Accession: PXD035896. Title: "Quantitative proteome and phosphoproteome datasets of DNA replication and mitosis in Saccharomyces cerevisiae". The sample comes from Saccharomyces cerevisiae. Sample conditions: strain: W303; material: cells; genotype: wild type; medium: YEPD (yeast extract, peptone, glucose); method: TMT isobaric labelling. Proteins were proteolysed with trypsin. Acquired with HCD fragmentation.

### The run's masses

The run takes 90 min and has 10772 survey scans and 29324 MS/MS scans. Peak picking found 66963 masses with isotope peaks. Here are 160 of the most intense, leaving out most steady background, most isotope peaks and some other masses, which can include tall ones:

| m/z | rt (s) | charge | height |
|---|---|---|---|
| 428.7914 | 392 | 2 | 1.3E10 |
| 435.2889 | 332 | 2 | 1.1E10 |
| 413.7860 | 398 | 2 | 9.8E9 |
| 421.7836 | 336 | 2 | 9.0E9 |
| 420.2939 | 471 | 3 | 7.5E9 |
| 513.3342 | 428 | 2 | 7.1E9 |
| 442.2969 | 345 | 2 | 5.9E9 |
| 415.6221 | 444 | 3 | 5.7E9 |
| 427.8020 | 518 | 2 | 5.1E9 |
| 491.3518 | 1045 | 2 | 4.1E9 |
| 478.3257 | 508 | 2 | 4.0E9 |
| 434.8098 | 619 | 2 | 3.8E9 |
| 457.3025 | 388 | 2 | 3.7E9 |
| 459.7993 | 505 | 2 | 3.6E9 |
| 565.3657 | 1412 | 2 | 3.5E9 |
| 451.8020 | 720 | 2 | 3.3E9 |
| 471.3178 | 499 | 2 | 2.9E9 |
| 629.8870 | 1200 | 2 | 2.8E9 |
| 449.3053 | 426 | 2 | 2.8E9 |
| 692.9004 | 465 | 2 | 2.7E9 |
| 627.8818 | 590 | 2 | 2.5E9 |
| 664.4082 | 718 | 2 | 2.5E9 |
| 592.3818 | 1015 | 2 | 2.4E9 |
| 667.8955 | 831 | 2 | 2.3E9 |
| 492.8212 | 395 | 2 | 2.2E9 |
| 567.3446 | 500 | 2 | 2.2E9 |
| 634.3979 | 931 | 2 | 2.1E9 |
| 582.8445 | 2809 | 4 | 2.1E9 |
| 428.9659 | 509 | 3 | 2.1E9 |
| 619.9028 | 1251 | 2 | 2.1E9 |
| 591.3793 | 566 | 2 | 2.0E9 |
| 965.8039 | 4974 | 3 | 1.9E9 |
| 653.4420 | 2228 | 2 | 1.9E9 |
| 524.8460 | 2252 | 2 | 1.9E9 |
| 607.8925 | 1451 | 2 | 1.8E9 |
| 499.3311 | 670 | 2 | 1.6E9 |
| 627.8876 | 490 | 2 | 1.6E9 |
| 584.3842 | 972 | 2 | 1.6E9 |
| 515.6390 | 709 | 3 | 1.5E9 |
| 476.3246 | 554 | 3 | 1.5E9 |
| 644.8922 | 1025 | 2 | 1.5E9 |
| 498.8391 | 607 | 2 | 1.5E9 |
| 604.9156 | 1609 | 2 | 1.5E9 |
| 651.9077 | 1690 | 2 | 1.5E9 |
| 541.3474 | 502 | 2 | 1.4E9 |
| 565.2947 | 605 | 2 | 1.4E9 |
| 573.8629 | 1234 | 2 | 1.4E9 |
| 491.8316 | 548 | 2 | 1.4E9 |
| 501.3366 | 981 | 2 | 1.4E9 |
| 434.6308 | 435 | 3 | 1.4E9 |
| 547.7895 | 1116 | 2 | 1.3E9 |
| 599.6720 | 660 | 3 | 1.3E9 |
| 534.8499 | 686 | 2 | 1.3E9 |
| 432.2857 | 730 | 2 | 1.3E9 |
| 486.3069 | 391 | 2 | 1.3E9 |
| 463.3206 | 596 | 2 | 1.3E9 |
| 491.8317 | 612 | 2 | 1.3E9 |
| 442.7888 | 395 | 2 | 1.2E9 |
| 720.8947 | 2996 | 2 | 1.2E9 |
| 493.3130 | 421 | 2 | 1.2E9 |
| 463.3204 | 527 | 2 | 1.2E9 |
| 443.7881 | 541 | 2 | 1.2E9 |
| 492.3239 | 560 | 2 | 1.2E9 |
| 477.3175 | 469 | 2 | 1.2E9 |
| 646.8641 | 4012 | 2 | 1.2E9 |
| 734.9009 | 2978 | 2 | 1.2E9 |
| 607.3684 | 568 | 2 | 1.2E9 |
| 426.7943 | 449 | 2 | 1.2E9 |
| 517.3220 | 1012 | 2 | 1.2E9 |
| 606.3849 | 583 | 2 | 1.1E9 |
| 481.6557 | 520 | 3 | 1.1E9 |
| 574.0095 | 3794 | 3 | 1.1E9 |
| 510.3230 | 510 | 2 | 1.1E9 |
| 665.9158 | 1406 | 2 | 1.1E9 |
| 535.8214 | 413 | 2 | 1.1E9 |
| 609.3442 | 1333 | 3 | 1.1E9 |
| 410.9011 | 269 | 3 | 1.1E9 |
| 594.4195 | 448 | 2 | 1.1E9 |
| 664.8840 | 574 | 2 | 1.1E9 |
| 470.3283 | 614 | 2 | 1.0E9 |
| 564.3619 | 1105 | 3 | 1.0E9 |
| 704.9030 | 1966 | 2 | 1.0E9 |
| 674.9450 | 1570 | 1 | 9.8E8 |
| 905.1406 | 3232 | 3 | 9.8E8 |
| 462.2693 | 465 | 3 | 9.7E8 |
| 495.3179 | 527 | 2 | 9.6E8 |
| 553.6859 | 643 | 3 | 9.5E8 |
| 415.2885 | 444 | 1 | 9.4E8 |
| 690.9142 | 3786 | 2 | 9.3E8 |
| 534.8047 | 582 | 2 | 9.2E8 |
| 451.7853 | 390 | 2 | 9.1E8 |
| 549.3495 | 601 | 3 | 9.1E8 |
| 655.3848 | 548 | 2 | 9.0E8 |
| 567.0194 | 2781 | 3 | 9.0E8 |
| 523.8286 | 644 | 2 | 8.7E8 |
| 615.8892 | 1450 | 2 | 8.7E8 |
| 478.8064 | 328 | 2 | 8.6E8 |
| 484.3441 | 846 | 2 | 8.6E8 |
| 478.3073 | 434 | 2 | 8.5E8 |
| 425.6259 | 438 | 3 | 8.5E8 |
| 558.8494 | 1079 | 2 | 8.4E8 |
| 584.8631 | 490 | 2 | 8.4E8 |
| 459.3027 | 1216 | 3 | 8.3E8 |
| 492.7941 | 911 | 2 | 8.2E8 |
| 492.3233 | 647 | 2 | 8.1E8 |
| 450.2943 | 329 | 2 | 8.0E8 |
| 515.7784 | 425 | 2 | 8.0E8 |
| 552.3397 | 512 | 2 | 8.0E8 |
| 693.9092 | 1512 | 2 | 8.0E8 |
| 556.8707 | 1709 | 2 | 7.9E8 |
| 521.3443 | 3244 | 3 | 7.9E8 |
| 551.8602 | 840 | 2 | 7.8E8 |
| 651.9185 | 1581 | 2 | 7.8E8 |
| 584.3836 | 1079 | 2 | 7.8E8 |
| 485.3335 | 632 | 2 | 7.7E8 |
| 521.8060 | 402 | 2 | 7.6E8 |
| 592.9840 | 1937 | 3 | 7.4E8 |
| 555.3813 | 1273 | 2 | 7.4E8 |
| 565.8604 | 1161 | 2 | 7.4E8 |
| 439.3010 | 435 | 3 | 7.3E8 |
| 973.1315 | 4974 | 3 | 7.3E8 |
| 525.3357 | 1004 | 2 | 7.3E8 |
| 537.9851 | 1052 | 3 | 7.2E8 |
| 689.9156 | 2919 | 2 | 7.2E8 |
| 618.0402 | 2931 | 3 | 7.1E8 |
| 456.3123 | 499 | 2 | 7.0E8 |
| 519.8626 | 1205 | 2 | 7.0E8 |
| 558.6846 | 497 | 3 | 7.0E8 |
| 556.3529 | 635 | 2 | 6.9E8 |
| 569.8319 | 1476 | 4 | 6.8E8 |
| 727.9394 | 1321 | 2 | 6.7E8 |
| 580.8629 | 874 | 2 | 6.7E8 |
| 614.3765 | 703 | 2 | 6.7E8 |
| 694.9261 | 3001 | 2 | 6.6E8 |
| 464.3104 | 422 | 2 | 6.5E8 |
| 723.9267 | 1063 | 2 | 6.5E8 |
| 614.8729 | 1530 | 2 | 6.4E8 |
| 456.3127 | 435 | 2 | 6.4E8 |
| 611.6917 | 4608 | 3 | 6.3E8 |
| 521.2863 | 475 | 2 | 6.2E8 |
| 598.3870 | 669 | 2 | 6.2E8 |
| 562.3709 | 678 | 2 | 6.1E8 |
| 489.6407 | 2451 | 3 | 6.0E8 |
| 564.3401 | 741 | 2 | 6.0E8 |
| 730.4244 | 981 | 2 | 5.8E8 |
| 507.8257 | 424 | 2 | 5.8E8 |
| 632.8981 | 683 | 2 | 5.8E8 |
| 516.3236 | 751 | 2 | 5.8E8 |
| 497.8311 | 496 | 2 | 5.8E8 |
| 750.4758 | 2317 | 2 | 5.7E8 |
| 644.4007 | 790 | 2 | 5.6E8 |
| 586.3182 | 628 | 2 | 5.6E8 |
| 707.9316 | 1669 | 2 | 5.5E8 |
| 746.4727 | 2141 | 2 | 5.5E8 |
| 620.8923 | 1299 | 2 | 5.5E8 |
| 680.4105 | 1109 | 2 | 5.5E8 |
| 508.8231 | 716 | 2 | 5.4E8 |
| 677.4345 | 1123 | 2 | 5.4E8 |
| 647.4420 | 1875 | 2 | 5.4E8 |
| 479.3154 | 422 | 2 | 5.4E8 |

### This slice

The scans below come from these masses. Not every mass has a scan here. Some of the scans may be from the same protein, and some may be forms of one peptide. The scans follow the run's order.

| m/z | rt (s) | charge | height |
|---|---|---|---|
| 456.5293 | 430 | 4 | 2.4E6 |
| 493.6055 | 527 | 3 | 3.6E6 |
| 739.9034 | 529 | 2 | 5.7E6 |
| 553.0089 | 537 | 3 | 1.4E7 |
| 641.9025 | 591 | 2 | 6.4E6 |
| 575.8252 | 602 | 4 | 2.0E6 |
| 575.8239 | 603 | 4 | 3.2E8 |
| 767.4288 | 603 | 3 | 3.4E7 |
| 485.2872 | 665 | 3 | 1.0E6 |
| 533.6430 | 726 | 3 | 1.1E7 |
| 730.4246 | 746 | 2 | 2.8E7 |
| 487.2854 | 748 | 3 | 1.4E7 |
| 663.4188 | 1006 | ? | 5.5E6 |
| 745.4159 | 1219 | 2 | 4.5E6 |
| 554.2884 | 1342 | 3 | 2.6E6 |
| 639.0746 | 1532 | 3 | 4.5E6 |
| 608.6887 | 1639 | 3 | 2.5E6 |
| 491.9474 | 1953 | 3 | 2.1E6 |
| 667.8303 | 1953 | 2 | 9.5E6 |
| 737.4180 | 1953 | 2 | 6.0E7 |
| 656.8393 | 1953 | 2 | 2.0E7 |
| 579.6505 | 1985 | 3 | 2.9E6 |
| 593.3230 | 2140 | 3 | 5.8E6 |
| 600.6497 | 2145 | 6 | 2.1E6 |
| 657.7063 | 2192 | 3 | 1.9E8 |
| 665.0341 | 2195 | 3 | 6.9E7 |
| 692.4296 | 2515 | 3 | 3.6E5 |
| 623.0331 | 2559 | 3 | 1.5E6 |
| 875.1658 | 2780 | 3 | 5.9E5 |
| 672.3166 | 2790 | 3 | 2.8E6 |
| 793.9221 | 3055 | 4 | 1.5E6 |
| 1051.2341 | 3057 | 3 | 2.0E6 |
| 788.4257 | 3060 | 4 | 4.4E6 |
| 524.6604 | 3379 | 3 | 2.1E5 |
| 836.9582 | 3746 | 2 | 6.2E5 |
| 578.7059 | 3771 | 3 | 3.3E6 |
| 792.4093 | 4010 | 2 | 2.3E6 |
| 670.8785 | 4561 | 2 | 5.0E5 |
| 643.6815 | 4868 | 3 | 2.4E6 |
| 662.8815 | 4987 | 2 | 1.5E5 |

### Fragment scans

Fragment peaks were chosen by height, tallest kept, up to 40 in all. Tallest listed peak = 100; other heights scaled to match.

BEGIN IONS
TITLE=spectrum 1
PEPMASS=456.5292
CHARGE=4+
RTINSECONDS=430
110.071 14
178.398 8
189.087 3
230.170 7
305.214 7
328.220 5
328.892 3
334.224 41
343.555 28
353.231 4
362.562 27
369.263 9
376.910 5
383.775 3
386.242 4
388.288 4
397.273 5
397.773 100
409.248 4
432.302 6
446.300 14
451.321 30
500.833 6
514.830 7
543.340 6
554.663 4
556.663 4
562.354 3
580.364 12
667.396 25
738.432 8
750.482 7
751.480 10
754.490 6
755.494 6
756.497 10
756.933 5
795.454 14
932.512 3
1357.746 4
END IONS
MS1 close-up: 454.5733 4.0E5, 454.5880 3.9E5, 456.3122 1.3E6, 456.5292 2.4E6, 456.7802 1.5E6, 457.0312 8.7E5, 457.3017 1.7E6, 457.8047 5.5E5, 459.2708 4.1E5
Fragment annotation: y1 451.321 | y2 580.364 | y3 667.396 | y4 738.432 | y5 795.454 | y6 932.512 | b1++ 369.263 | b2++ 397.773 | b3++ 446.300 | b4++ 514.830 | b4+++ 343.555 | b5++ 543.340 | b5+++ 362.562 | b6+++ 386.242 | y2-H2O 562.354 | H immonium 110.071 | intact tag 305.214
Best candidate: (tmtpro)-K(tmtpro)GPHGASEK(tmtpro), 0.99
Source protein: Protein SIS1 (SIS1, P25294)

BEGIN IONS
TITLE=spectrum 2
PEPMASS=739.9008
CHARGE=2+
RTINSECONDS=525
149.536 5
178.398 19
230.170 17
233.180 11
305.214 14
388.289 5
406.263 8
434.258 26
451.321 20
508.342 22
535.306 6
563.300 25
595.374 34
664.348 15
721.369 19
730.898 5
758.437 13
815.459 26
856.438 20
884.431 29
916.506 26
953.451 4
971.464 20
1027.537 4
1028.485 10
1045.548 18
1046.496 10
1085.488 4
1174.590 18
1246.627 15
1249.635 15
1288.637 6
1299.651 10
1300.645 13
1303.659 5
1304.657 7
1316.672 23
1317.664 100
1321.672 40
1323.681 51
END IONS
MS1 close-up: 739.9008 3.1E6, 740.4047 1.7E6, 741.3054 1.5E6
Fragment annotation: y1 451.321 | y2 508.342 | y3 595.374 | y4 758.437 | y5 815.459 | y6 916.506 | y7 1045.548 | b1 434.258 | b2 563.300 | b3 664.348 | b4 721.369 | b5 884.431 | b6 971.464 | b7 1028.485 | y7-H2O 1027.537 | b6-H2O 953.451 | a1 406.263 | a2 535.306 | a5 856.438 | prec-H2O++ 730.898 | intact tag 305.214
Best candidate: (tmtpro)-EETGYSGK(tmtpro), 0.99
Source protein: ADP-ribose pyrophosphatase (YSA1, Q01976)

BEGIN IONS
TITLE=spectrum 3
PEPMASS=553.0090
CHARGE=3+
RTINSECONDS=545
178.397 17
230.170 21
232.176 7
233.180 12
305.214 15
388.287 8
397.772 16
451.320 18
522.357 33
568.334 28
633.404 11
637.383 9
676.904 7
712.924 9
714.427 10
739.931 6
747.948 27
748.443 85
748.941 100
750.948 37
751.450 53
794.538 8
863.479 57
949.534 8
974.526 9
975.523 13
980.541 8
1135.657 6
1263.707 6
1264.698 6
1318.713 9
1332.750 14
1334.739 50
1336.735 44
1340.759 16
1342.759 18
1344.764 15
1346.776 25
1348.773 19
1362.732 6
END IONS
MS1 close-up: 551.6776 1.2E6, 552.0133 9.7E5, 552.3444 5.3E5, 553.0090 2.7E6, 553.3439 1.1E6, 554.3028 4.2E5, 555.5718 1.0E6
Fragment annotation: y1 451.320 | y2 522.357 | y3 637.383 | y5 863.479 | b2 794.538 | b2++ 397.772 | b5 1135.657 | b5++ 568.334 | intact tag 305.214
Best candidate: (tmtpro)-GK(tmtpro)PEDAK(tmtpro), 0.95
Source protein: ADP-ribose pyrophosphatase (YSA1, Q01976)

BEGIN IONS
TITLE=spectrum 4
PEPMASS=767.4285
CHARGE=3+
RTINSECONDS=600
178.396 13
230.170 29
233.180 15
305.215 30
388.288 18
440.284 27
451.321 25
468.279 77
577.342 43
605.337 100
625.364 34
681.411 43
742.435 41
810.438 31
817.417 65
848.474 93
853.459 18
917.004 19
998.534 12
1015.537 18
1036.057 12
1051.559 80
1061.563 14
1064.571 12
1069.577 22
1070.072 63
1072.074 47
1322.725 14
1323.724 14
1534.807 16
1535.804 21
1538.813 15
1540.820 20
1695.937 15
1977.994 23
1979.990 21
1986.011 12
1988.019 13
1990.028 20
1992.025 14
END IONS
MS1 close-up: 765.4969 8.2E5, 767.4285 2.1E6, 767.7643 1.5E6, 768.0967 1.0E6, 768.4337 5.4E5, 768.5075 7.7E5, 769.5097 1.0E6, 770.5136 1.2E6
Fragment annotation: y1 451.321 | y3 681.411 | y5 853.459 | y7 1051.559 | y8++ 742.435 | y10 1695.937 | y10++ 848.474 | y11++ 917.004 | b1 468.279 | b2 605.337 | b4 817.417 | b5++ 625.364 | b9++ 810.438 | a1 440.284 | a2 577.342 | intact tag 305.215
Best candidate: (tmtpro)-YHPDK(tmtpro)PTGDTEK(tmtpro), 0.99
Source protein: Protein SIS1 (SIS1, P25294)

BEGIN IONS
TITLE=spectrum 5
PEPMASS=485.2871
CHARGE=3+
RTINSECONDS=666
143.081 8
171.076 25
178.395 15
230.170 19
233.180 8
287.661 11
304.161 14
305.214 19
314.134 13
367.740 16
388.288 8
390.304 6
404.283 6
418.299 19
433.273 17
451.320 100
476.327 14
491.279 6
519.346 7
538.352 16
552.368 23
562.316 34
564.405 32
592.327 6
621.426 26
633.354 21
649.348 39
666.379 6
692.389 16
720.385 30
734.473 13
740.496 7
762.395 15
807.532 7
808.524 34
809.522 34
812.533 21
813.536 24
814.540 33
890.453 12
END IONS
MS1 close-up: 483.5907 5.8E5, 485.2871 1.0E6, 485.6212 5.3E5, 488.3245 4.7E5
Fragment annotation: no ion series assigned
Best candidate: none found

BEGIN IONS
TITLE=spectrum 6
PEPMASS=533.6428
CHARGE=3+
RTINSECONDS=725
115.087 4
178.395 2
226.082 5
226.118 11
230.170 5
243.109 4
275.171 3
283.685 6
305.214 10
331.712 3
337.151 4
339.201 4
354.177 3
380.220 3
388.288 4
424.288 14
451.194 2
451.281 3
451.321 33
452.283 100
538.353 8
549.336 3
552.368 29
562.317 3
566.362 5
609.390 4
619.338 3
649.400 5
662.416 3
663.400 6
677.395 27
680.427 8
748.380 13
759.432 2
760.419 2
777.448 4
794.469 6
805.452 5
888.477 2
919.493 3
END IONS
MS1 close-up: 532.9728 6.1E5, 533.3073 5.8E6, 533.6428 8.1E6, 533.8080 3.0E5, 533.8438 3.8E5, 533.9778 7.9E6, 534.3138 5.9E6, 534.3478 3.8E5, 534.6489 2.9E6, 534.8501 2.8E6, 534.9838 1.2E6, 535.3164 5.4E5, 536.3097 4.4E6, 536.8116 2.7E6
Fragment annotation: y1 451.321 | y2 552.368 | y3 680.427 | y4 794.469 | b1 452.283 | b2 549.336 | b3 677.395 | b4 805.452 | b5 919.493 | y3-H2O 662.416 | y3-NH3 663.400 | y3-H2O++ 331.712 | y4-NH3 777.448 | a1 424.288 | a3 649.400 | internal-PQ 226.118 | internal-QN 243.109 | internal-PQQ 354.177 | intact tag 305.214
Best candidate: (tmtpro)-FPQQNQTK(tmtpro), 0.99
Source protein: Cytochrome c oxidase subunit 12, mitochondrial (COX12, Q01519)

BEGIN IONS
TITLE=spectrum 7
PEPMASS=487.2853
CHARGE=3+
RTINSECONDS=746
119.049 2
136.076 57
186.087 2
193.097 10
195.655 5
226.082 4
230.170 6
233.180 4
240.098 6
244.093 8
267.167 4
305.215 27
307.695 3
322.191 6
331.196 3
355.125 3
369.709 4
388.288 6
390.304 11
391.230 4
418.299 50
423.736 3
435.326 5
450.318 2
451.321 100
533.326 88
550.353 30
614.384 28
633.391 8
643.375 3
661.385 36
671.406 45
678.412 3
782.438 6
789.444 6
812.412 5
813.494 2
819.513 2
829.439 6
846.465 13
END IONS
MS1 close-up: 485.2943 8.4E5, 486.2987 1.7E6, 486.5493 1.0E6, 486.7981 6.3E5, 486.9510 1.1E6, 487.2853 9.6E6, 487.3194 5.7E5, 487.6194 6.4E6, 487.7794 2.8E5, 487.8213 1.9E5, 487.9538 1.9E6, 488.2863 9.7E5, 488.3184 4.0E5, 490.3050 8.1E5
Fragment annotation: y1 451.321 | y2 614.384 | y2++ 307.695 | y3 671.406 | b1 418.299 | b2 533.326 | b3 661.385 | b4 789.444 | b5 846.465 | y4-NH3 782.438 | b3-H2O 643.375 | b5-NH3 829.439 | a1 390.304 | a3 633.391 | internal-QG 186.087 | internal-DQ 244.093 | Y immonium 136.076 | intact tag 305.215
Best candidate: (tmtpro)-LDQQGYK(tmtpro), 0.99
Source protein: ADP-ribose pyrophosphatase (YSA1, Q01976)

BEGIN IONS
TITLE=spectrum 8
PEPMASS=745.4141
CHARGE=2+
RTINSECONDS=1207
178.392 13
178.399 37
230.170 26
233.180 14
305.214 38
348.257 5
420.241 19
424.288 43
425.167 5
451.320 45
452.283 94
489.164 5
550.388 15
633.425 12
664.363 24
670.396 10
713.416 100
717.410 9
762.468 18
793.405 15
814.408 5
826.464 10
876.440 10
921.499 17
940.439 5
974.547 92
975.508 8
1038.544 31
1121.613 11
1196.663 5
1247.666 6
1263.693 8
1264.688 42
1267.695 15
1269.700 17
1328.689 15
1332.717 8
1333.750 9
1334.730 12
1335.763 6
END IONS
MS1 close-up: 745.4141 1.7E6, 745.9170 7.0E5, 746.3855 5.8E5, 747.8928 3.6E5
Fragment annotation: y1 451.320 | y2 550.388 | y4 826.464 | y6 1038.544 | b1 452.283 | b3 664.363 | b4 793.405 | b5 940.439 | y3-CH4SO 633.425 | y4-CH4SO 762.468 | y6-CH4SO 974.547 | b5-CH4SO 876.440 | b6-CH4SO 975.508 | a1 424.288 | prec-CH4SO++ 713.416 | internal-PDEM(ox) 489.164 | intact tag 305.214
Best candidate: (tmtpro)-FPDEM(ox)VK(tmtpro), 0.99
Source protein: ADP-ribose pyrophosphatase (YSA1, Q01976)

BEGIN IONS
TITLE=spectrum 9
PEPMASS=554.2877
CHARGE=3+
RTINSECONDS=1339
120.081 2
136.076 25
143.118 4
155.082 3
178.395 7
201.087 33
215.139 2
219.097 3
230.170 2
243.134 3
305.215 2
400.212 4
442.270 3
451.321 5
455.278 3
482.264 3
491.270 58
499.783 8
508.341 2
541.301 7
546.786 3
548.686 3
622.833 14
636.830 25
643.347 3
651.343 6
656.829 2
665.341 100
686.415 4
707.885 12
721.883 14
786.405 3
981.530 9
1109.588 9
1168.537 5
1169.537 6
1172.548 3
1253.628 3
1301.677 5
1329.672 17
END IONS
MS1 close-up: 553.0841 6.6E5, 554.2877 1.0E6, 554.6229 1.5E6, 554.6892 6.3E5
Fragment annotation: y2 219.097 | b5 981.530 | b5++ 491.270 | b6 1109.588 | b7++ 636.830 | b8 1329.672 | b8++ 665.341 | b9++ 721.883 | b10++ 786.405 | y2-H2O 201.087 | b3-NH3 686.415 | b5-H2O++ 482.264 | b6-NH3++ 546.786 | b8-NH3++ 656.829 | a8 1301.677 | internal-EI-CO 215.139 | internal-EI 243.134 | Y immonium 136.076 | intact tag 305.215
Best candidate: (tmtpro)-REIYDQYGLEA, 0.99
Source protein: Protein SIS1 (SIS1, P25294)

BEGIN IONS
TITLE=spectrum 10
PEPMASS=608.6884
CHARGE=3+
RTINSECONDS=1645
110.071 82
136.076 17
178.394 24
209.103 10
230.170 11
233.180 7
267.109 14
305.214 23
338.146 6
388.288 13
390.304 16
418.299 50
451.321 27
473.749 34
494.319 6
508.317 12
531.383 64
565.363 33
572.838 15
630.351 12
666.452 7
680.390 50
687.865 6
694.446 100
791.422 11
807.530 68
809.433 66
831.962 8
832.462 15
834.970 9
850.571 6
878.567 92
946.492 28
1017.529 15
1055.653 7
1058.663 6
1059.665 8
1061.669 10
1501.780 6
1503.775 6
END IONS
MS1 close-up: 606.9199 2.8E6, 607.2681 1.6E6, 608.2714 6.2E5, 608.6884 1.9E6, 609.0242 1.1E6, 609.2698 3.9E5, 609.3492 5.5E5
Fragment annotation: y1 451.321 | y2 565.363 | y3 680.390 | y4 809.433 | y5 946.492 | y5++ 473.749 | y6 1017.529 | b1 418.299 | b2 531.383 | b3 694.446 | b4 807.530 | b5 878.567 | b6++ 508.317 | b7++ 572.838 | b8++ 630.351 | y4-H2O 791.422 | a1 390.304 | a3 666.452 | a5 850.571 | internal-AH 209.103 | internal-HE 267.109 | internal-AHE 338.146 | H immonium 110.071 | Y immonium 136.076 | intact tag 305.214
Best candidate: (tmtpro)-IIYLAHEDNK(tmtpro), 0.99
Source protein: Probable proteasome subunit alpha type-7 (PRE10, P21242)

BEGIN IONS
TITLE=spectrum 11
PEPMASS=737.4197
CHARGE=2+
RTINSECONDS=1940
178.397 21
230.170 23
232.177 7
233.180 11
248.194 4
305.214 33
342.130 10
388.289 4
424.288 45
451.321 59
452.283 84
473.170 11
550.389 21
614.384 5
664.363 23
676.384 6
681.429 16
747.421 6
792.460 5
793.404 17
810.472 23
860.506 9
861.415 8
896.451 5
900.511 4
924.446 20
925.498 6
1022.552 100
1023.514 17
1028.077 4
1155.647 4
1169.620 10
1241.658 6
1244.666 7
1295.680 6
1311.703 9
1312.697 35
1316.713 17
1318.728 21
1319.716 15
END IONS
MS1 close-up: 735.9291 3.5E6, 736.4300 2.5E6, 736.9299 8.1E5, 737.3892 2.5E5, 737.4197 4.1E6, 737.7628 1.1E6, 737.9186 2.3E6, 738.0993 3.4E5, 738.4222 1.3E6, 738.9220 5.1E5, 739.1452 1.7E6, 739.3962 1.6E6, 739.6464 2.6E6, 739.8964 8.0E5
Relative to scan 8, this peptide measures about 15.99 Da lighter. Shared peaks include scan 8's b1, b3, b4, y1 and y2. Moved by the same mass: scan 8's b5 to 924.446, y4 to 810.472, y6 to 1022.552.
Fragment annotation: y1 451.321 | y2 550.389 | y3 681.429 | y4 810.472 | y5 925.498 | y6 1022.552 | b1 452.283 | b3 664.363 | b4 793.404 | b5 924.446 | b6 1023.514 | y4-H2O 792.460 | a1 424.288 | a5 896.451 | internal-PDE 342.130 | internal-PDEM 473.170 | intact tag 305.214
Best candidate: (tmtpro)-FPDEMVK(tmtpro), 0.99
Source protein: ADP-ribose pyrophosphatase (YSA1, Q01976)

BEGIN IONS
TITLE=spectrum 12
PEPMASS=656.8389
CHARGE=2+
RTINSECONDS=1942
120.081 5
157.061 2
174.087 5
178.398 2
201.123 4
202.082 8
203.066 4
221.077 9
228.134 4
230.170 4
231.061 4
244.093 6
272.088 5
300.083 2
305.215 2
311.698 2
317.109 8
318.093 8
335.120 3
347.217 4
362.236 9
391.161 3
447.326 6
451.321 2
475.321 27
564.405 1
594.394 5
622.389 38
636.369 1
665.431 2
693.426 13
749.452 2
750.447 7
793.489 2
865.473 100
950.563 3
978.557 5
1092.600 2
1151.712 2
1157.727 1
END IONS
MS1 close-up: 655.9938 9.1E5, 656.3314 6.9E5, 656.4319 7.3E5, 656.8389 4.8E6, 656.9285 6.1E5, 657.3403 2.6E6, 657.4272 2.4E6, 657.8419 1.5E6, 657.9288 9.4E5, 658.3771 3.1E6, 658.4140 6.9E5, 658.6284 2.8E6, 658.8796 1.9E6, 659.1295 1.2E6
Fragment annotation: y2 221.077 | y3 335.120 | b1 362.236 | b2 475.321 | b3 622.389 | b4 693.426 | b5 750.447 | b6 865.473 | b7 978.557 | b8 1092.600 | y2-H2O 203.066 | y3-H2O 317.109 | y3-NH3 318.093 | a2 447.326 | a3 594.394 | a4 665.431 | a7 950.563 | internal-NS-CO 174.087 | internal-NS 202.082 | internal-IN 228.134 | internal-AGD 244.093 | internal-FAGD 391.161 | F immonium 120.081 | intact tag 305.215
Best candidate: (tmtpro)-GIFAGDINSD, 0.99
Source protein: Cytochrome c oxidase subunit 12, mitochondrial (COX12, Q01519)

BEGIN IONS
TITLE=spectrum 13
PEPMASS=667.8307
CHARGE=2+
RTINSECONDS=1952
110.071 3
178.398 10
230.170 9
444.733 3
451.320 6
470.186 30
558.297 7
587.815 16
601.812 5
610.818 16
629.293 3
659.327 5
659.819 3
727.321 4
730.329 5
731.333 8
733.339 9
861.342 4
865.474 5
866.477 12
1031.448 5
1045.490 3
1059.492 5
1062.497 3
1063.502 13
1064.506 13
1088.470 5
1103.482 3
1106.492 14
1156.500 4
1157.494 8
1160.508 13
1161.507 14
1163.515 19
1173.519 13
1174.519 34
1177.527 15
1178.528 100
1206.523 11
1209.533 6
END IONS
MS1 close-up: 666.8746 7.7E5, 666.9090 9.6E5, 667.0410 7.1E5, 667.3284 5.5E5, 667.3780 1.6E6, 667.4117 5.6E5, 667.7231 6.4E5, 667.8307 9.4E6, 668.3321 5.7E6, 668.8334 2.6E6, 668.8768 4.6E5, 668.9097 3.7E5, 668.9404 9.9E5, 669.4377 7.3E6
Fragment annotation: no ion series assigned
Best candidate: unknown

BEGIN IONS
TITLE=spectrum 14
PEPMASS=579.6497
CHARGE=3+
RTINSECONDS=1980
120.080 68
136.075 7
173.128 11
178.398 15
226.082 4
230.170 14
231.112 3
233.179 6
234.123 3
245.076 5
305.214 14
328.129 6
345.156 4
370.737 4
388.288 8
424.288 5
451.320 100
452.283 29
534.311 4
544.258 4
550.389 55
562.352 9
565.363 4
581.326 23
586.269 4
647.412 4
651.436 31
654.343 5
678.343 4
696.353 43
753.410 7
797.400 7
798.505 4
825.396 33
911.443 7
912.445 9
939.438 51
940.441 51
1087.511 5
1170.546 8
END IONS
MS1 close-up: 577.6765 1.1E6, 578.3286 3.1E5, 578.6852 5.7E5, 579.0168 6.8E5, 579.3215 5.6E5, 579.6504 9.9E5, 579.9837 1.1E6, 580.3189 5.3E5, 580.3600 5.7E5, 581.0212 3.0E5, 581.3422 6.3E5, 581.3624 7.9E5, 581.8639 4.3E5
Fragment annotation: y1 451.320 | y2 550.389 | y3 651.436 | y4 798.505 | b1 452.283 | b2 581.326 | b3 696.353 | b4 825.396 | b5 939.438 | b3-H2O 678.343 | a1 424.288 | a4 797.400 | a5 911.443 | internal-ED 245.076 | F immonium 120.080 | intact tag 305.214 | b5 M+1 940.441
Best candidate: (tmtpro)-FEDENFTVK(tmtpro), 0.99
Source protein: Peptidyl-prolyl cis-trans isomerase CPR6 (CPR6, P53691)

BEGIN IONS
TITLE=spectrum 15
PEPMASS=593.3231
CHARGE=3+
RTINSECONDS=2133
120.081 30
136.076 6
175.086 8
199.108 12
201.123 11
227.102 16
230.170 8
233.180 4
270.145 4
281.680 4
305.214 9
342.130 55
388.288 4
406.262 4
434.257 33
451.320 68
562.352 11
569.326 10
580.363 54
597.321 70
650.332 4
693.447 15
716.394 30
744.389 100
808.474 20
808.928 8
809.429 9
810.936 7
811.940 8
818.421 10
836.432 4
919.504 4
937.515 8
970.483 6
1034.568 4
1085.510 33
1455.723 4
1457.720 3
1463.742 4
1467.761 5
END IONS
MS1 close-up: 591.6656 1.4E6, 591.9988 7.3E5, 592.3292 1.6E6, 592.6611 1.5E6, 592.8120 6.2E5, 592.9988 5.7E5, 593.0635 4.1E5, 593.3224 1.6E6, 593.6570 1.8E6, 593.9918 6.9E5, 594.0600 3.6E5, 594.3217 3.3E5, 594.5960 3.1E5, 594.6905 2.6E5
Fragment annotation: y1 451.320 | y2 580.363 | y3 693.447 | y4 808.474 | y5 937.515 | y6 1034.568 | b1 434.257 | b2 597.321 | b3 744.389 | b5 970.483 | b6 1085.510 | y2-H2O 562.352 | y2-H2O++ 281.680 | y5-H2O 919.504 | a1 406.262 | a2 569.326 | a3 716.394 | internal-PE-CO 199.108 | internal-PE 227.102 | internal-PED 342.130 | F immonium 120.081 | Y immonium 136.076 | intact tag 305.214
Best candidate: (tmtpro)-EYFPEDLEK(tmtpro), 0.99
Source protein: Peptidyl-prolyl cis-trans isomerase CPR6 (CPR6, P53691)

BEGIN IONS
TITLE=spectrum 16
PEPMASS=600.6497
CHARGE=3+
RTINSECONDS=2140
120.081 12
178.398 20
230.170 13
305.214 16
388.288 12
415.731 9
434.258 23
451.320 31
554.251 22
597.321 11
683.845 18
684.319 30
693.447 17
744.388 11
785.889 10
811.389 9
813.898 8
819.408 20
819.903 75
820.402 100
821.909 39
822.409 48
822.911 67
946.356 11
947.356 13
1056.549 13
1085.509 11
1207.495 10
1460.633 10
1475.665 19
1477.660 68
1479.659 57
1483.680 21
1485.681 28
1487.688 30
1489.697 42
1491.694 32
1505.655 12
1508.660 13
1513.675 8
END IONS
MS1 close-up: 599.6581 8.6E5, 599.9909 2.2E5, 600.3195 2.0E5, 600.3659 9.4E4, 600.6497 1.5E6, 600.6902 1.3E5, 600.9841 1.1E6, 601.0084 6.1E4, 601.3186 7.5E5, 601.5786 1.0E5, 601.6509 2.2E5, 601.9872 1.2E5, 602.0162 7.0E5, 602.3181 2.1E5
Fragment annotation: y1 451.320 | y3 693.447 | y4++ 415.731 | y6 1056.549 | y8++ 683.845 | b1 434.258 | b2 597.321 | b3 744.388 | F immonium 120.081 | intact tag 305.214
Best candidate: (tmtpro)-EYFPEDLEK(tmtpro) with a sodium ion in place of a proton (+21.982 Da); the site is not settled, 0.40
Source protein: Peptidyl-prolyl cis-trans isomerase CPR6 (CPR6, P53691), if the peptide is right

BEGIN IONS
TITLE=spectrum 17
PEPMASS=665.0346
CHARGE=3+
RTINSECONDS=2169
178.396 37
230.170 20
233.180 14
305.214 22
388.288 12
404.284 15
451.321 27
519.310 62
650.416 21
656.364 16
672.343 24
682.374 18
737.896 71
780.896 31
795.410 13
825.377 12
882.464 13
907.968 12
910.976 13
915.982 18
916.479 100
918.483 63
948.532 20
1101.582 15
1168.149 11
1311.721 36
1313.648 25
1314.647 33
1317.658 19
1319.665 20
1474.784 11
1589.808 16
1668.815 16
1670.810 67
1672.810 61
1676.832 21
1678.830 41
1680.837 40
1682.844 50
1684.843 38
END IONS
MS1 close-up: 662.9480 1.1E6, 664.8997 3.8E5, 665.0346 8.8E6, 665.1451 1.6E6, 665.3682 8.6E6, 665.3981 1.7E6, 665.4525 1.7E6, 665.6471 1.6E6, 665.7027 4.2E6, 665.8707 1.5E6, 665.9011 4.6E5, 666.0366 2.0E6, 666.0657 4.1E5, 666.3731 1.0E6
Fragment annotation: y1 451.321 | y3 650.416 | y7 1101.582 | y9 1311.721 | y9++ 656.364 | y10 1474.784 | y10++ 737.896 | y11 1589.808 | y11++ 795.410 | b1 404.284 | b2 519.310 | b3 682.374 | intact tag 305.214
Best candidate: (tmtpro)-VDYPISLNDAQK(tmtpro) + a sodium ion in place of a proton (+21.982 Da) (site open), 0.90
Source protein: Protein SIS1 (SIS1, P25294)

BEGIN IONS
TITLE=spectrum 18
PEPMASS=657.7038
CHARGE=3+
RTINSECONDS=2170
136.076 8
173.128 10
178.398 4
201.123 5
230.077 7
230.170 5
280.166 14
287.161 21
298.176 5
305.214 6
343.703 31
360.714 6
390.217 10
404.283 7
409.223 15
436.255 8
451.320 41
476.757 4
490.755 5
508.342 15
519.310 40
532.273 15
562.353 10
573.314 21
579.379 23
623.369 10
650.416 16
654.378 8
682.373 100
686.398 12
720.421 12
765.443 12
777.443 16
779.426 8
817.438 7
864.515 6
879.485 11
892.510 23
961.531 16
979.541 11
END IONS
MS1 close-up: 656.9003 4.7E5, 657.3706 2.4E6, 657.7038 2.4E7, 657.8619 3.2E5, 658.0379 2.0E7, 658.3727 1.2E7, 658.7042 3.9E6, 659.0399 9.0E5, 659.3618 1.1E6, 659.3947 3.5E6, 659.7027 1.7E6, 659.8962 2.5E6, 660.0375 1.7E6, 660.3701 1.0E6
Relative to scan 17, this peptide measures about 21.99 Da lighter. Recurring here: that scan's b1, b2, b3, y1 and y3.
Fragment annotation: y1 451.320 | y2 579.379 | y3 650.416 | y4 765.443 | y5 879.485 | b1 404.283 | b2 519.310 | b3 682.373 | b4 779.426 | b5 892.510 | b6 979.541 | y2-NH3 562.353 | b6-H2O 961.531 | a3 654.378 | a5 864.515 | internal-IS-CO 173.128 | internal-IS 201.123 | internal-ND 230.077 | internal-PIS-H2O 280.166 | internal-PIS 298.176 | Y immonium 136.076 | intact tag 305.214
Best candidate: (tmtpro)-VDYPISLNDAQK(tmtpro), 0.99
Source protein: Protein SIS1 (SIS1, P25294)
Probably mixed in: (tmtpro)-MHLMYTLGPDGK(tmtpro), 3+, precursor 657.69. Ions: y2 508.342 | b2 573.314 | y3 623.369 | b3 686.398 | y4 720.421 | y5 777.443 | b4 817.438

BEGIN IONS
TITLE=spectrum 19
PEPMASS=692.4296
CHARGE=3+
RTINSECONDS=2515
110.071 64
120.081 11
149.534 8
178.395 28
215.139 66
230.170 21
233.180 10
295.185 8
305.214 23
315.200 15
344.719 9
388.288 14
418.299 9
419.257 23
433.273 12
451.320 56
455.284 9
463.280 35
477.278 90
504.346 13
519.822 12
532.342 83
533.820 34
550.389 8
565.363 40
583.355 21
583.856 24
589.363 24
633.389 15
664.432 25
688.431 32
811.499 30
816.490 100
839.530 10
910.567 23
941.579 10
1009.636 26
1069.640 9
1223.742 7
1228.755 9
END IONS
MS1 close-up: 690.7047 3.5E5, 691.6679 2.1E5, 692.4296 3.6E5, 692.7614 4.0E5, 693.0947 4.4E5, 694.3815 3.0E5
Fragment annotation: y1 451.320 | y2 565.363 | y3 664.432 | y4 811.499 | y5 910.567 | y6 1009.636 | b1 433.273 | b2 532.342 | b3 589.363 | b4 688.431 | b5 816.490 | b6++ 477.278 | b7++ 533.820 | b8++ 583.355 | a2 504.346 | H immonium 110.071 | F immonium 120.081 | intact tag 305.214 | b8++ M+1 583.856
Best candidate: (tmtpro)-QVGVQHIVVFVNK(tmtpro), 0.99
Source protein: Elongation factor Tu, mitochondrial (TUF1, P02992)

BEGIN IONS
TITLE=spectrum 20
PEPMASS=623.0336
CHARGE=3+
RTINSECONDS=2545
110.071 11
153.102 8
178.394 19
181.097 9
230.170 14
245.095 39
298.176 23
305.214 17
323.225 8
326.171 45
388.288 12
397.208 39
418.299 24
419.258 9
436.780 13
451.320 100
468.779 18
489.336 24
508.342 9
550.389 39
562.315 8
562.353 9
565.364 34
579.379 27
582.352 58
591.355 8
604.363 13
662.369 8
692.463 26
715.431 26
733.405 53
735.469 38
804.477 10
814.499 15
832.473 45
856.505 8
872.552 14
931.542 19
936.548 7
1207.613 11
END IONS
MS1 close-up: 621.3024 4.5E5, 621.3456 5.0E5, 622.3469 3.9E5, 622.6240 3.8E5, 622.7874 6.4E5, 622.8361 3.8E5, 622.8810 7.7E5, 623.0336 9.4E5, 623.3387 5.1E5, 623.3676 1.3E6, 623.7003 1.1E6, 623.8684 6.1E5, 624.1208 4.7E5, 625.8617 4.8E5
Fragment annotation: y1 451.320 | y2 579.379 | y3 692.463 | y5 936.548 | y5++ 468.779 | b1 418.299 | b2 489.336 | b3 604.363 | b4 733.405 | b5 832.473 | b6 931.542 | y2-NH3 562.353 | y5-CH4SO 872.552 | y5-CH4SO++ 436.780 | a5 804.477 | intact tag 305.214
Best candidate: (tmtpro)-IADEVVPM(ox)IQK(tmtpro), 0.99
Source protein: Inner kinetochore subunit MHF2 (MHF2, Q3E829)

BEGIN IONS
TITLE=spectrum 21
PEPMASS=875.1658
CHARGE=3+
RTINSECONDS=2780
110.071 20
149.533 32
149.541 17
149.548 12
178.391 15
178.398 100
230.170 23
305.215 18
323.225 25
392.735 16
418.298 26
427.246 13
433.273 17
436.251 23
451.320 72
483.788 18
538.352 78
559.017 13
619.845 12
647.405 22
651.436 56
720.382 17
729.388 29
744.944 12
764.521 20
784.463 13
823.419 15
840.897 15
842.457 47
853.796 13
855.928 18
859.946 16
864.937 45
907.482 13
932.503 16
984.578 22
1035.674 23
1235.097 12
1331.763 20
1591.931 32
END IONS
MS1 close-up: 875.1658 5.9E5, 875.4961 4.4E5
Fragment annotation: y1 451.320 | y2 538.352 | y3 651.436 | y4 764.521 | y7 1035.674 | b1 433.273 | b3 647.405 | b4 784.463 | b4++ 392.735 | b5++ 436.251 | b6 984.578 | b13++ 729.388 | b15++ 823.419 | b5-H2O++ 427.246 | b6-H2O++ 483.788 | b10-H2O++ 619.845 | b13-H2O++ 720.382 | b16-H2O++ 864.937 | H immonium 110.071 | intact tag 305.215
Best candidate: (tmtpro)-QITHSLGGGTGSGMGTLLISK(tmtpro), 0.99
Source protein: Tubulin beta chain (TUB2, P02557)

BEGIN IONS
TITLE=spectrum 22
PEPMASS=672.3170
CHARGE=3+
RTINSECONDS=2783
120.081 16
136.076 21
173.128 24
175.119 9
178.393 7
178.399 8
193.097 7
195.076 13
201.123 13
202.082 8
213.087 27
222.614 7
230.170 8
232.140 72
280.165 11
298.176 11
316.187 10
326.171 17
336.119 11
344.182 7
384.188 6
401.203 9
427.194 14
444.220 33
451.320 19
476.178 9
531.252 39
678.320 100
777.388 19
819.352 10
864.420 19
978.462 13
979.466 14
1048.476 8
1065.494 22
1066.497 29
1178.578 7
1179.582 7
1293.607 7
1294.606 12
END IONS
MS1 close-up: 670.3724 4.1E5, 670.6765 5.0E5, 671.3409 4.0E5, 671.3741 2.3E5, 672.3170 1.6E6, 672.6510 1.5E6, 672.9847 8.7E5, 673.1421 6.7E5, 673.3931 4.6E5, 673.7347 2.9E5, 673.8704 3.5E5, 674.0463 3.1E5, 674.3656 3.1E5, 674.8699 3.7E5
Fragment annotation: y1 175.119 | y2 232.140 | y4 444.220 | y4++ 222.614 | y5 531.252 | y6 678.320 | y7 777.388 | y8 864.420 | y9 978.462 | y10 1065.494 | y11 1178.578 | y12 1293.607 | b3 344.182 | b4 401.203 | y4-NH3 427.194 | y10-NH3 1048.476 | b2-H2O 213.087 | b3-H2O 326.171 | b8-H2O 819.352 | a3 316.187 | internal-SI-CO 173.128 | internal-SI 201.123 | internal-SN 202.082 | internal-GYD 336.119 | F immonium 120.081 | Y immonium 136.076 | y9 M+1 979.466 | y10 M+1 1066.497 | y11 M+1 1179.582
Best candidate: (ac)-TSIGTGYDLSNSVFSPDGR, 0.99
Source protein: Probable proteasome subunit alpha type-7 (PRE10, P21242)

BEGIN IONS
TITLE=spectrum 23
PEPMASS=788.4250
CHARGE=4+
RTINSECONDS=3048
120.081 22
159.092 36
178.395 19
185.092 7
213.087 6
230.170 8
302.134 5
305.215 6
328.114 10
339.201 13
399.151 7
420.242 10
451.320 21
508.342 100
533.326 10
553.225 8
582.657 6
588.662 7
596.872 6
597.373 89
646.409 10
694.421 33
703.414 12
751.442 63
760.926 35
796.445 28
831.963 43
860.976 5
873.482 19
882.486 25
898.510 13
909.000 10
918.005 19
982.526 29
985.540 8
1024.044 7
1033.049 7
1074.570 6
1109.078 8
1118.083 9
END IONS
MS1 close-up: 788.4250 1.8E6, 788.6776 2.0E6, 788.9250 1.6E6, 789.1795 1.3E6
Fragment annotation: y1 451.320 | y2 508.342 | y3 694.421 | y4 751.442 | y5 898.510 | y6 985.540 | b1 420.242 | b2 533.326 | b3 646.409 | b5++ 597.373 | b7++ 703.414 | b8++ 760.926 | b9++ 796.445 | b10++ 831.963 | b11++ 882.486 | b12++ 918.005 | b13++ 982.526 | b14++ 1033.049 | y3-NH3++ 339.201 | b11-H2O++ 873.482 | b12-H2O++ 909.000 | b14-H2O++ 1024.044 | b15-H2O++ 1074.570 | b16-H2O++ 1118.083 | internal-PD-CO 185.092 | internal-PD 213.087 | internal-TAE 302.134 | internal-PDD 328.114 | internal-PDDA 399.151 | F immonium 120.081 | W immonium 159.092 | intact tag 305.215
Best candidate: (tmtpro)-DLIDK(tmtpro)PDDAATAETTSFGWGK(tmtpro), 0.99
Source protein: Processing of GAS1 and ALP protein 2 (PGA2, P53903)

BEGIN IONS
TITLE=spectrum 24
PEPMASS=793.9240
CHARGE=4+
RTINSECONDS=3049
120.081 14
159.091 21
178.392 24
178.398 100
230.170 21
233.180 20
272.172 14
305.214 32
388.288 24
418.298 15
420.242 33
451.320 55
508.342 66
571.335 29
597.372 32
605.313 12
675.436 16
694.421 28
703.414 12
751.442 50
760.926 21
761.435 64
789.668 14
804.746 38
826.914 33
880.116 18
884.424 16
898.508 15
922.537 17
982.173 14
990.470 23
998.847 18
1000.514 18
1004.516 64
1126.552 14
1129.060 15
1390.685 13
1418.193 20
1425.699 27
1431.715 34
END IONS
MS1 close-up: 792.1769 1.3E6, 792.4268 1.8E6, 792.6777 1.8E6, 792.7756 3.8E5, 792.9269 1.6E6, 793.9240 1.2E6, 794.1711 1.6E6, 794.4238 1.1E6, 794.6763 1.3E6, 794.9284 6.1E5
Relative to scan 23, the neutral mass is about 22.00 Da heavier. The peaks in common include that scan's b5++, b7++, b8++, y1, y2, y3, y4 and y5.
Fragment annotation: y1 451.320 | y2 508.342 | y3 694.421 | y4 751.442 | y5 898.508 | y13++ 826.914 | y14++ 884.424 | y16++ 990.470 | y17+++ 804.746 | b1 420.242 | b4 761.435 | b5++ 597.372 | b7++ 703.414 | b8++ 760.926 | prec-NH3++++ 789.668 | F immonium 120.081 | W immonium 159.091 | intact tag 305.214
Best candidate: (tmtpro)-DLIDK(tmtpro)PDDAATAETTSFGWGK(tmtpro) + a sodium ion in place of a proton (+21.982 Da) (site open), 0.90
Source protein: Processing of GAS1 and ALP protein 2 (PGA2, P53903)

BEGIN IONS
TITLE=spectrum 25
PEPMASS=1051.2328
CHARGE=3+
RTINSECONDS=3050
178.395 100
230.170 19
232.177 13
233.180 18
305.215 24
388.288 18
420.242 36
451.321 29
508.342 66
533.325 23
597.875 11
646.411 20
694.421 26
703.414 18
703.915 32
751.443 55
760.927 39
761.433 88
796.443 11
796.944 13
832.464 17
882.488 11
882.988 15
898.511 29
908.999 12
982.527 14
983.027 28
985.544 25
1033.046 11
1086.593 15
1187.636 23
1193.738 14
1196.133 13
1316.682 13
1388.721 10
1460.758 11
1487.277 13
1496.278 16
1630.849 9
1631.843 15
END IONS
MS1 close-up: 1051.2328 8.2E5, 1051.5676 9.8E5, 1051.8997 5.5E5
Fragment annotation: y1 451.321 | y2 508.342 | y3 694.421 | y4 751.443 | y5 898.511 | y6 985.544 | y7 1086.593 | y8 1187.636 | y9 1316.682 | y13 1630.849 | b1 420.242 | b2 533.325 | b3 646.411 | b4 761.433 | b5 1193.738 | b7++ 703.414 | b8++ 760.927 | b9++ 796.443 | b11++ 882.488 | b13++ 982.527 | b14++ 1033.046 | b12-H2O++ 908.999 | intact tag 305.215 | b7++ M+1 703.915 | b9++ M+1 796.944 | b11++ M+1 882.988 | b13++ M+1 983.027 | y13 M+1 1631.843
Best candidate: (tmtpro)-DLIDK(tmtpro)PDDAATAETTSFGWGK(tmtpro) with an M+1 precursor, 0.99
Source protein: Processing of GAS1 and ALP protein 2 (PGA2, P53903)

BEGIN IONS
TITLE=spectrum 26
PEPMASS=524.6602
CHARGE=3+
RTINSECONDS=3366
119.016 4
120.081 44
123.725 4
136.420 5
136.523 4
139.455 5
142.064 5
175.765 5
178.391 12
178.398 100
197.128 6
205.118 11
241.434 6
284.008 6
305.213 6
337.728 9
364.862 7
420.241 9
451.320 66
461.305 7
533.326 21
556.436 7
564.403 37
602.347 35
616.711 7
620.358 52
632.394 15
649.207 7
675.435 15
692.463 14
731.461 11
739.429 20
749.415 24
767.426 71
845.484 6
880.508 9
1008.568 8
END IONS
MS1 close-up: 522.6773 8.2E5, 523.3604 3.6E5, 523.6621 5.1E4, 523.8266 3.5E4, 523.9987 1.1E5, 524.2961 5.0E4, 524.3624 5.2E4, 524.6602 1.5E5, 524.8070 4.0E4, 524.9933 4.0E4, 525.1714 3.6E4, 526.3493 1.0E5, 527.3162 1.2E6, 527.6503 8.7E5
Fragment annotation: y1 451.320 | y2 564.403 | y3 692.463 | b1 420.241 | b2 533.326 | b3 620.358 | b4 767.426 | b5 880.508 | b6 1008.568 | y3-NH3 675.435 | b3-H2O 602.347 | b4-H2O 749.415 | a4 739.429 | F immonium 120.081 | intact tag 305.213
Best candidate: (tmtpro)-DLSFIQLK(tmtpro), 0.99
Source protein: Transcription initiation factor TFIID subunit 2 (TAF2, P23255)

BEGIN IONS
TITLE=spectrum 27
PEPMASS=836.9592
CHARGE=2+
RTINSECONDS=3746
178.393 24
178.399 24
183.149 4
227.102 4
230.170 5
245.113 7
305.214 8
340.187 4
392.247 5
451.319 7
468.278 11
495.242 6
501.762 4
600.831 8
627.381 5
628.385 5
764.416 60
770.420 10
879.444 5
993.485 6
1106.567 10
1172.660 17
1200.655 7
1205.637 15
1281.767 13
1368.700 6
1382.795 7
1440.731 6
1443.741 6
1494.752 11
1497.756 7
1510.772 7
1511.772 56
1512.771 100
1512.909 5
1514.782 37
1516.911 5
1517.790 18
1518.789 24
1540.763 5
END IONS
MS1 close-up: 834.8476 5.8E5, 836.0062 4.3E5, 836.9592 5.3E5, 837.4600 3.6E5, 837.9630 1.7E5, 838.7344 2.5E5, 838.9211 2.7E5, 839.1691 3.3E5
Fragment annotation: no ion series assigned
Best candidate: no confident match

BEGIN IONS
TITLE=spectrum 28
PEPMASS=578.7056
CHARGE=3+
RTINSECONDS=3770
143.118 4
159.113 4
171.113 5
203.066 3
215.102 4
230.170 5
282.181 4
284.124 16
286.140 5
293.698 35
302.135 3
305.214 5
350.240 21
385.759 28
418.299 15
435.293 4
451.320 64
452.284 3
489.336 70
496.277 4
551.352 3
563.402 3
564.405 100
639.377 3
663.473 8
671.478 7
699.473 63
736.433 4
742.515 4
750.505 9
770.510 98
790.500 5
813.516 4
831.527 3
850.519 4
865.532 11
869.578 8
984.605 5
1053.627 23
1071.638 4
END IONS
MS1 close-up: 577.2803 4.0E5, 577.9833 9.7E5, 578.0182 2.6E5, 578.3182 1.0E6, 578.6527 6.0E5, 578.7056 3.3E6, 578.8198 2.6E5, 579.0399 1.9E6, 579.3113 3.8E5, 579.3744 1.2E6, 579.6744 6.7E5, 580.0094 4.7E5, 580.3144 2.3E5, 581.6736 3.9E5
Fragment annotation: y1 451.320 | y2 564.405 | y3 663.473 | y4 750.505 | y5 865.532 | b1 418.299 | b2 489.336 | b4 699.473 | b5 770.510 | b6 869.578 | b7 984.605 | b8 1071.638 | b8-H2O 1053.627 | a4 671.478 | a5 742.515 | internal-AV-CO 143.118 | internal-AV 171.113 | internal-DS 203.066 | internal-VD 215.102 | internal-APL 282.181 | internal-VDS-H2O 284.124 | internal-AVD 286.140 | internal-VDS 302.135 | internal-PLAVD 496.277 | intact tag 305.214
Best candidate: (tmtpro)-LAPLAVDSVLK(tmtpro), 0.99
Source protein: T-complex protein 1 subunit delta (CCT4, P39078)

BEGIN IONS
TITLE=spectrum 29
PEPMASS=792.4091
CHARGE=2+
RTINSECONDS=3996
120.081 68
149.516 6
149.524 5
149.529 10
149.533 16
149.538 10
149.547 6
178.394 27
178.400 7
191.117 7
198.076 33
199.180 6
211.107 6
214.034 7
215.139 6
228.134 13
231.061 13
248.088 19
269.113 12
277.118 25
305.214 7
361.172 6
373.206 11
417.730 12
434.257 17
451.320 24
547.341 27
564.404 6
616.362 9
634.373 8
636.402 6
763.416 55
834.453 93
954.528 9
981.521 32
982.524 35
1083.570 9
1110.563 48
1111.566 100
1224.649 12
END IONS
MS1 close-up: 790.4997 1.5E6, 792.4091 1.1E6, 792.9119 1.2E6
Fragment annotation: y2 248.088 | y3 361.172 | b1 434.257 | b2 547.341 | b3 634.373 | b4 763.416 | b5 834.453 | b6 981.521 | b7 1110.563 | y2-NH3 231.061 | b3-H2O 616.362 | internal-LN 228.134 | internal-FE 277.118 | F immonium 120.081 | intact tag 305.214 | b6 M+1 982.524
Best candidate: (tmtpro)-EISEAFEILND, 0.99
Source protein: Protein SIS1 (SIS1, P25294)

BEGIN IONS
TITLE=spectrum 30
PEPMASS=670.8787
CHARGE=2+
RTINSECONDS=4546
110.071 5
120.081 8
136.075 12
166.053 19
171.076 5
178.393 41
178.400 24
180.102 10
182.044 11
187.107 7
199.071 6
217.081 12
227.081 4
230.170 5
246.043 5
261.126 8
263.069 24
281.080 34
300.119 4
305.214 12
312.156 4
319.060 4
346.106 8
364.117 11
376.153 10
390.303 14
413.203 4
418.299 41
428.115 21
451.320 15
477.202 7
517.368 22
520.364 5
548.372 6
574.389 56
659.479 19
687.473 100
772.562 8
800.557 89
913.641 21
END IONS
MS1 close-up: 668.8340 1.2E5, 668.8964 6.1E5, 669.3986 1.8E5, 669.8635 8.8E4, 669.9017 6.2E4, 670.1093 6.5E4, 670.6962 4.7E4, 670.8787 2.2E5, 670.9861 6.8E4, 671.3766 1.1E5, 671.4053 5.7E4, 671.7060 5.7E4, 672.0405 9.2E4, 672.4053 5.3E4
Fragment annotation: y1 166.053 | y2 281.080 | y3 428.115 | b1 418.299 | b2 517.368 | b3 574.389 | b4 687.473 | b5 800.557 | b6 913.641 | y2-CH4SO 217.081 | y2-H2O 263.069 | y3-CH4SO 364.117 | y4-CH4SO 477.202 | a1 390.303 | a4 659.479 | a5 772.562 | internal-LM(ox) 261.126 | internal-LM(ox)D 376.153 | intact tag 305.214
Best candidate: (tmtpro)-IVGLLLM(ox)DM(ox), 0.99
Source protein: Inner kinetochore subunit MHF2 (MHF2, Q3E829)

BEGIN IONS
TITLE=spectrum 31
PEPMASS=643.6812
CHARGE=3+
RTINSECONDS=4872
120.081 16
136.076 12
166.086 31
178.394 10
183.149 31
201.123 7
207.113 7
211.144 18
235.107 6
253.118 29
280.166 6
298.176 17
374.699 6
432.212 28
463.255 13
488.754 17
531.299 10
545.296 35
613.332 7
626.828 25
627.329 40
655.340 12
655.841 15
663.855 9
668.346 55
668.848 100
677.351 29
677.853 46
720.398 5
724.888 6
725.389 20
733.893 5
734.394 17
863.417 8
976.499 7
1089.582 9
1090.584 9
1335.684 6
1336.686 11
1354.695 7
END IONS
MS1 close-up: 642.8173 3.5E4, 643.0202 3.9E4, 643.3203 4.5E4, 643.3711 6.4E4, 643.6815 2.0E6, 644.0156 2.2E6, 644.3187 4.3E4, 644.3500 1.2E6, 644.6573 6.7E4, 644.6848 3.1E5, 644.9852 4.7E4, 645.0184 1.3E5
Fragment annotation: y1 166.086 | y2 253.118 | y4 463.255 | b4++ 374.699 | b5 863.417 | b5++ 432.212 | b6 976.499 | b6++ 488.754 | b7 1089.582 | b7++ 545.296 | b8++ 626.828 | b9++ 677.351 | b10++ 733.893 | y2-H2O 235.107 | b9-H2O 1335.684 | b9-H2O++ 668.346 | b10-H2O++ 724.888 | internal-LP-CO 183.149 | internal-LS 201.123 | internal-LP 211.144 | internal-PLS-H2O 280.166 | internal-PLS 298.176 | F immonium 120.081 | Y immonium 136.076 | b9++ M+1 677.853 | b7 M+1 1090.584
Best candidate: (tmtpro)-RDGDDLIYTLPLSF, 0.95
Source protein: Protein SIS1 (SIS1, P25294)

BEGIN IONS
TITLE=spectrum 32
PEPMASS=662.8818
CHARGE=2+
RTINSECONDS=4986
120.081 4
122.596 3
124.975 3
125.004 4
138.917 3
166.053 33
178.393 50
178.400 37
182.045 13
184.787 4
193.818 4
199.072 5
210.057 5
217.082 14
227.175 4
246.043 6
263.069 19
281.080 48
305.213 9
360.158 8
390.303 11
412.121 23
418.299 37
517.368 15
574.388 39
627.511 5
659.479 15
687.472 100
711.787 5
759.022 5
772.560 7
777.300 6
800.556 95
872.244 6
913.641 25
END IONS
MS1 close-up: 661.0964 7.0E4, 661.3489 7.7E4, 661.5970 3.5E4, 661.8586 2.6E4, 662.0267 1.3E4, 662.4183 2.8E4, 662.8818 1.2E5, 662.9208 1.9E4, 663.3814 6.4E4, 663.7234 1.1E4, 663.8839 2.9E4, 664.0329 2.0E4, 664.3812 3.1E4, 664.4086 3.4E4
Against scan 30, this peptide measures about 15.99 Da lighter. Shared peaks include scan 30's b1, b2, b3, b4, b5, b6, y1 and y2. Moved by the same mass: scan 30's y3 to 412.121.
Fragment annotation: y1 166.053 | y2 281.080 | y3 412.121 | b1 418.299 | b2 517.368 | b3 574.388 | b4 687.472 | b5 800.556 | b6 913.641 | y2-CH4SO 217.082 | y2-H2O 263.069 | a1 390.303 | a4 659.479 | a5 772.560 | internal-LL 227.175 | internal-LMD 360.158 | intact tag 305.213
Best candidate: (tmtpro)-IVGLLLMDM(ox), 0.99
Source protein: Inner kinetochore subunit MHF2 (MHF2, Q3E829)

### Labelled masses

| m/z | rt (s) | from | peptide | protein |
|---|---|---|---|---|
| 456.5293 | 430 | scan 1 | (tmtpro)-K(tmtpro)GPHGASEK(tmtpro) | SIS1 |
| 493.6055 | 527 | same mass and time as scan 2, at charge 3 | (tmtpro)-EETGYSGK(tmtpro) | YSA1 |
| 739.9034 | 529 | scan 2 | (tmtpro)-EETGYSGK(tmtpro) | YSA1 |
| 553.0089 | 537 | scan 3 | (tmtpro)-GK(tmtpro)PEDAK(tmtpro) | YSA1 |
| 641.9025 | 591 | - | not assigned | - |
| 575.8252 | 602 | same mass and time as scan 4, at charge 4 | (tmtpro)-YHPDK(tmtpro)PTGDTEK(tmtpro) | SIS1 |
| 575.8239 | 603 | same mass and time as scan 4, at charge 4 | (tmtpro)-YHPDK(tmtpro)PTGDTEK(tmtpro) | SIS1 |
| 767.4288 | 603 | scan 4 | (tmtpro)-YHPDK(tmtpro)PTGDTEK(tmtpro) | SIS1 |
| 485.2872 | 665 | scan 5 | not assigned | - |
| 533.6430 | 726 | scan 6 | (tmtpro)-FPQQNQTK(tmtpro) | COX12 |
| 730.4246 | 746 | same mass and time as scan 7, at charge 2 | (tmtpro)-LDQQGYK(tmtpro) | YSA1 |
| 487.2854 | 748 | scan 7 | (tmtpro)-LDQQGYK(tmtpro) | YSA1 |
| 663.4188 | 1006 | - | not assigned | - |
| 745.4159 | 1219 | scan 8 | (tmtpro)-FPDEM(ox)VK(tmtpro) | YSA1 |
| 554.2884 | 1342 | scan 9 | (tmtpro)-REIYDQYGLEA | SIS1 |
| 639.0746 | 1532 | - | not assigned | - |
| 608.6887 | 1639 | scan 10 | (tmtpro)-IIYLAHEDNK(tmtpro) | PRE10 |
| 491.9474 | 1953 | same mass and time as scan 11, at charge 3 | (tmtpro)-FPDEMVK(tmtpro) | YSA1 |
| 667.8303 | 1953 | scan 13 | not assigned | - |
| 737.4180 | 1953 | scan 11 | (tmtpro)-FPDEMVK(tmtpro) | YSA1 |
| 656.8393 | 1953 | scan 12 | (tmtpro)-GIFAGDINSD | COX12 |
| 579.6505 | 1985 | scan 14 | (tmtpro)-FEDENFTVK(tmtpro) | CPR6 |
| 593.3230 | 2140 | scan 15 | (tmtpro)-EYFPEDLEK(tmtpro) | CPR6 |
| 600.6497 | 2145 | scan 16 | (tmtpro)-EYFPEDLEK(tmtpro) + a sodium ion in place of a proton (+21.982 Da) (site open) (only a guess) | CPR6, if the peptide is right |
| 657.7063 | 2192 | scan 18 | (tmtpro)-VDYPISLNDAQK(tmtpro) | SIS1 |
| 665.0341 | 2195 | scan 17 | (tmtpro)-VDYPISLNDAQK(tmtpro) with a sodium ion in place of a proton (+21.982 Da) (unlocalised) | SIS1 |
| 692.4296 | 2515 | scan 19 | (tmtpro)-QVGVQHIVVFVNK(tmtpro) | TUF1 |
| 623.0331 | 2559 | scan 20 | (tmtpro)-IADEVVPM(ox)IQK(tmtpro) | MHF2 |
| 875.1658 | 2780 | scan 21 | (tmtpro)-QITHSLGGGTGSGMGTLLISK(tmtpro) | TUB2 |
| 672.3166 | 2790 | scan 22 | (ac)-TSIGTGYDLSNSVFSPDGR | PRE10 |
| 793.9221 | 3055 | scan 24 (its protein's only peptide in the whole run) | (tmtpro)-DLIDK(tmtpro)PDDAATAETTSFGWGK(tmtpro) plus a sodium ion in place of a proton (+21.982 Da), site not determined | PGA2 (rests on one peptide) |
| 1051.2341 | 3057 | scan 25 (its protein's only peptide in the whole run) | (tmtpro)-DLIDK(tmtpro)PDDAATAETTSFGWGK(tmtpro) with an M+1 precursor | PGA2 (rests on one peptide) |
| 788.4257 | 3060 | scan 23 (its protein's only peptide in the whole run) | (tmtpro)-DLIDK(tmtpro)PDDAATAETTSFGWGK(tmtpro) | PGA2 (rests on one peptide) |
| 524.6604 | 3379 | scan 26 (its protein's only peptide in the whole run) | (tmtpro)-DLSFIQLK(tmtpro) | TAF2 (rests on one peptide) |
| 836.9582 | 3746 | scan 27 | not assigned | - |
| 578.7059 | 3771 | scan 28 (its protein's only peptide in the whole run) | (tmtpro)-LAPLAVDSVLK(tmtpro) | CCT4 (rests on one peptide) |
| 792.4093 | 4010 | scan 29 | (tmtpro)-EISEAFEILND | SIS1 |
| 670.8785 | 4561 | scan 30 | (tmtpro)-IVGLLLM(ox)DM(ox) | MHF2 |
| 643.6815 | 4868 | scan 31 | (tmtpro)-RDGDDLIYTLPLSF | SIS1 |
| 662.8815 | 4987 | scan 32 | (tmtpro)-IVGLLLMDM(ox) | MHF2 |

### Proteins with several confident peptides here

- Scans 1, 4, 9, 17, 18, 29 and 31: 6 peptides of Protein SIS1 (SIS1, P25294). These scans cover residues 33-44, 47-57, 61-71, 206-214, 263-276 and 334-345 of its 352 residues.
- Scans 2, 3, 7, 8 and 11: 4 peptides of ADP-ribose pyrophosphatase (YSA1, Q01976). These scans cover residues 25-31, 134-141 and 197-210 of its 231 residues.
- Scans 6 and 12: 2 peptides of Cytochrome c oxidase subunit 12, mitochondrial (COX12, Q01519). These scans cover residues 18-25 and 74-83 of its 83 residues.
- Scans 10 and 22: 2 peptides of Probable proteasome subunit alpha type-7 (PRE10, P21242). These scans cover residues 2-20 and 199-208 of its 288 residues.
- Scans 14 and 15: 2 peptides of Peptidyl-prolyl cis-trans isomerase CPR6 (CPR6, P53691). These scans cover residues 92-100 and 251-259 of its 371 residues. Scan 16 may belong here too.
- Scans 20, 30 and 32: 2 peptides of Inner kinetochore subunit MHF2 (MHF2, Q3E829). These scans cover residues 22-32 and 72-80 of its 80 residues.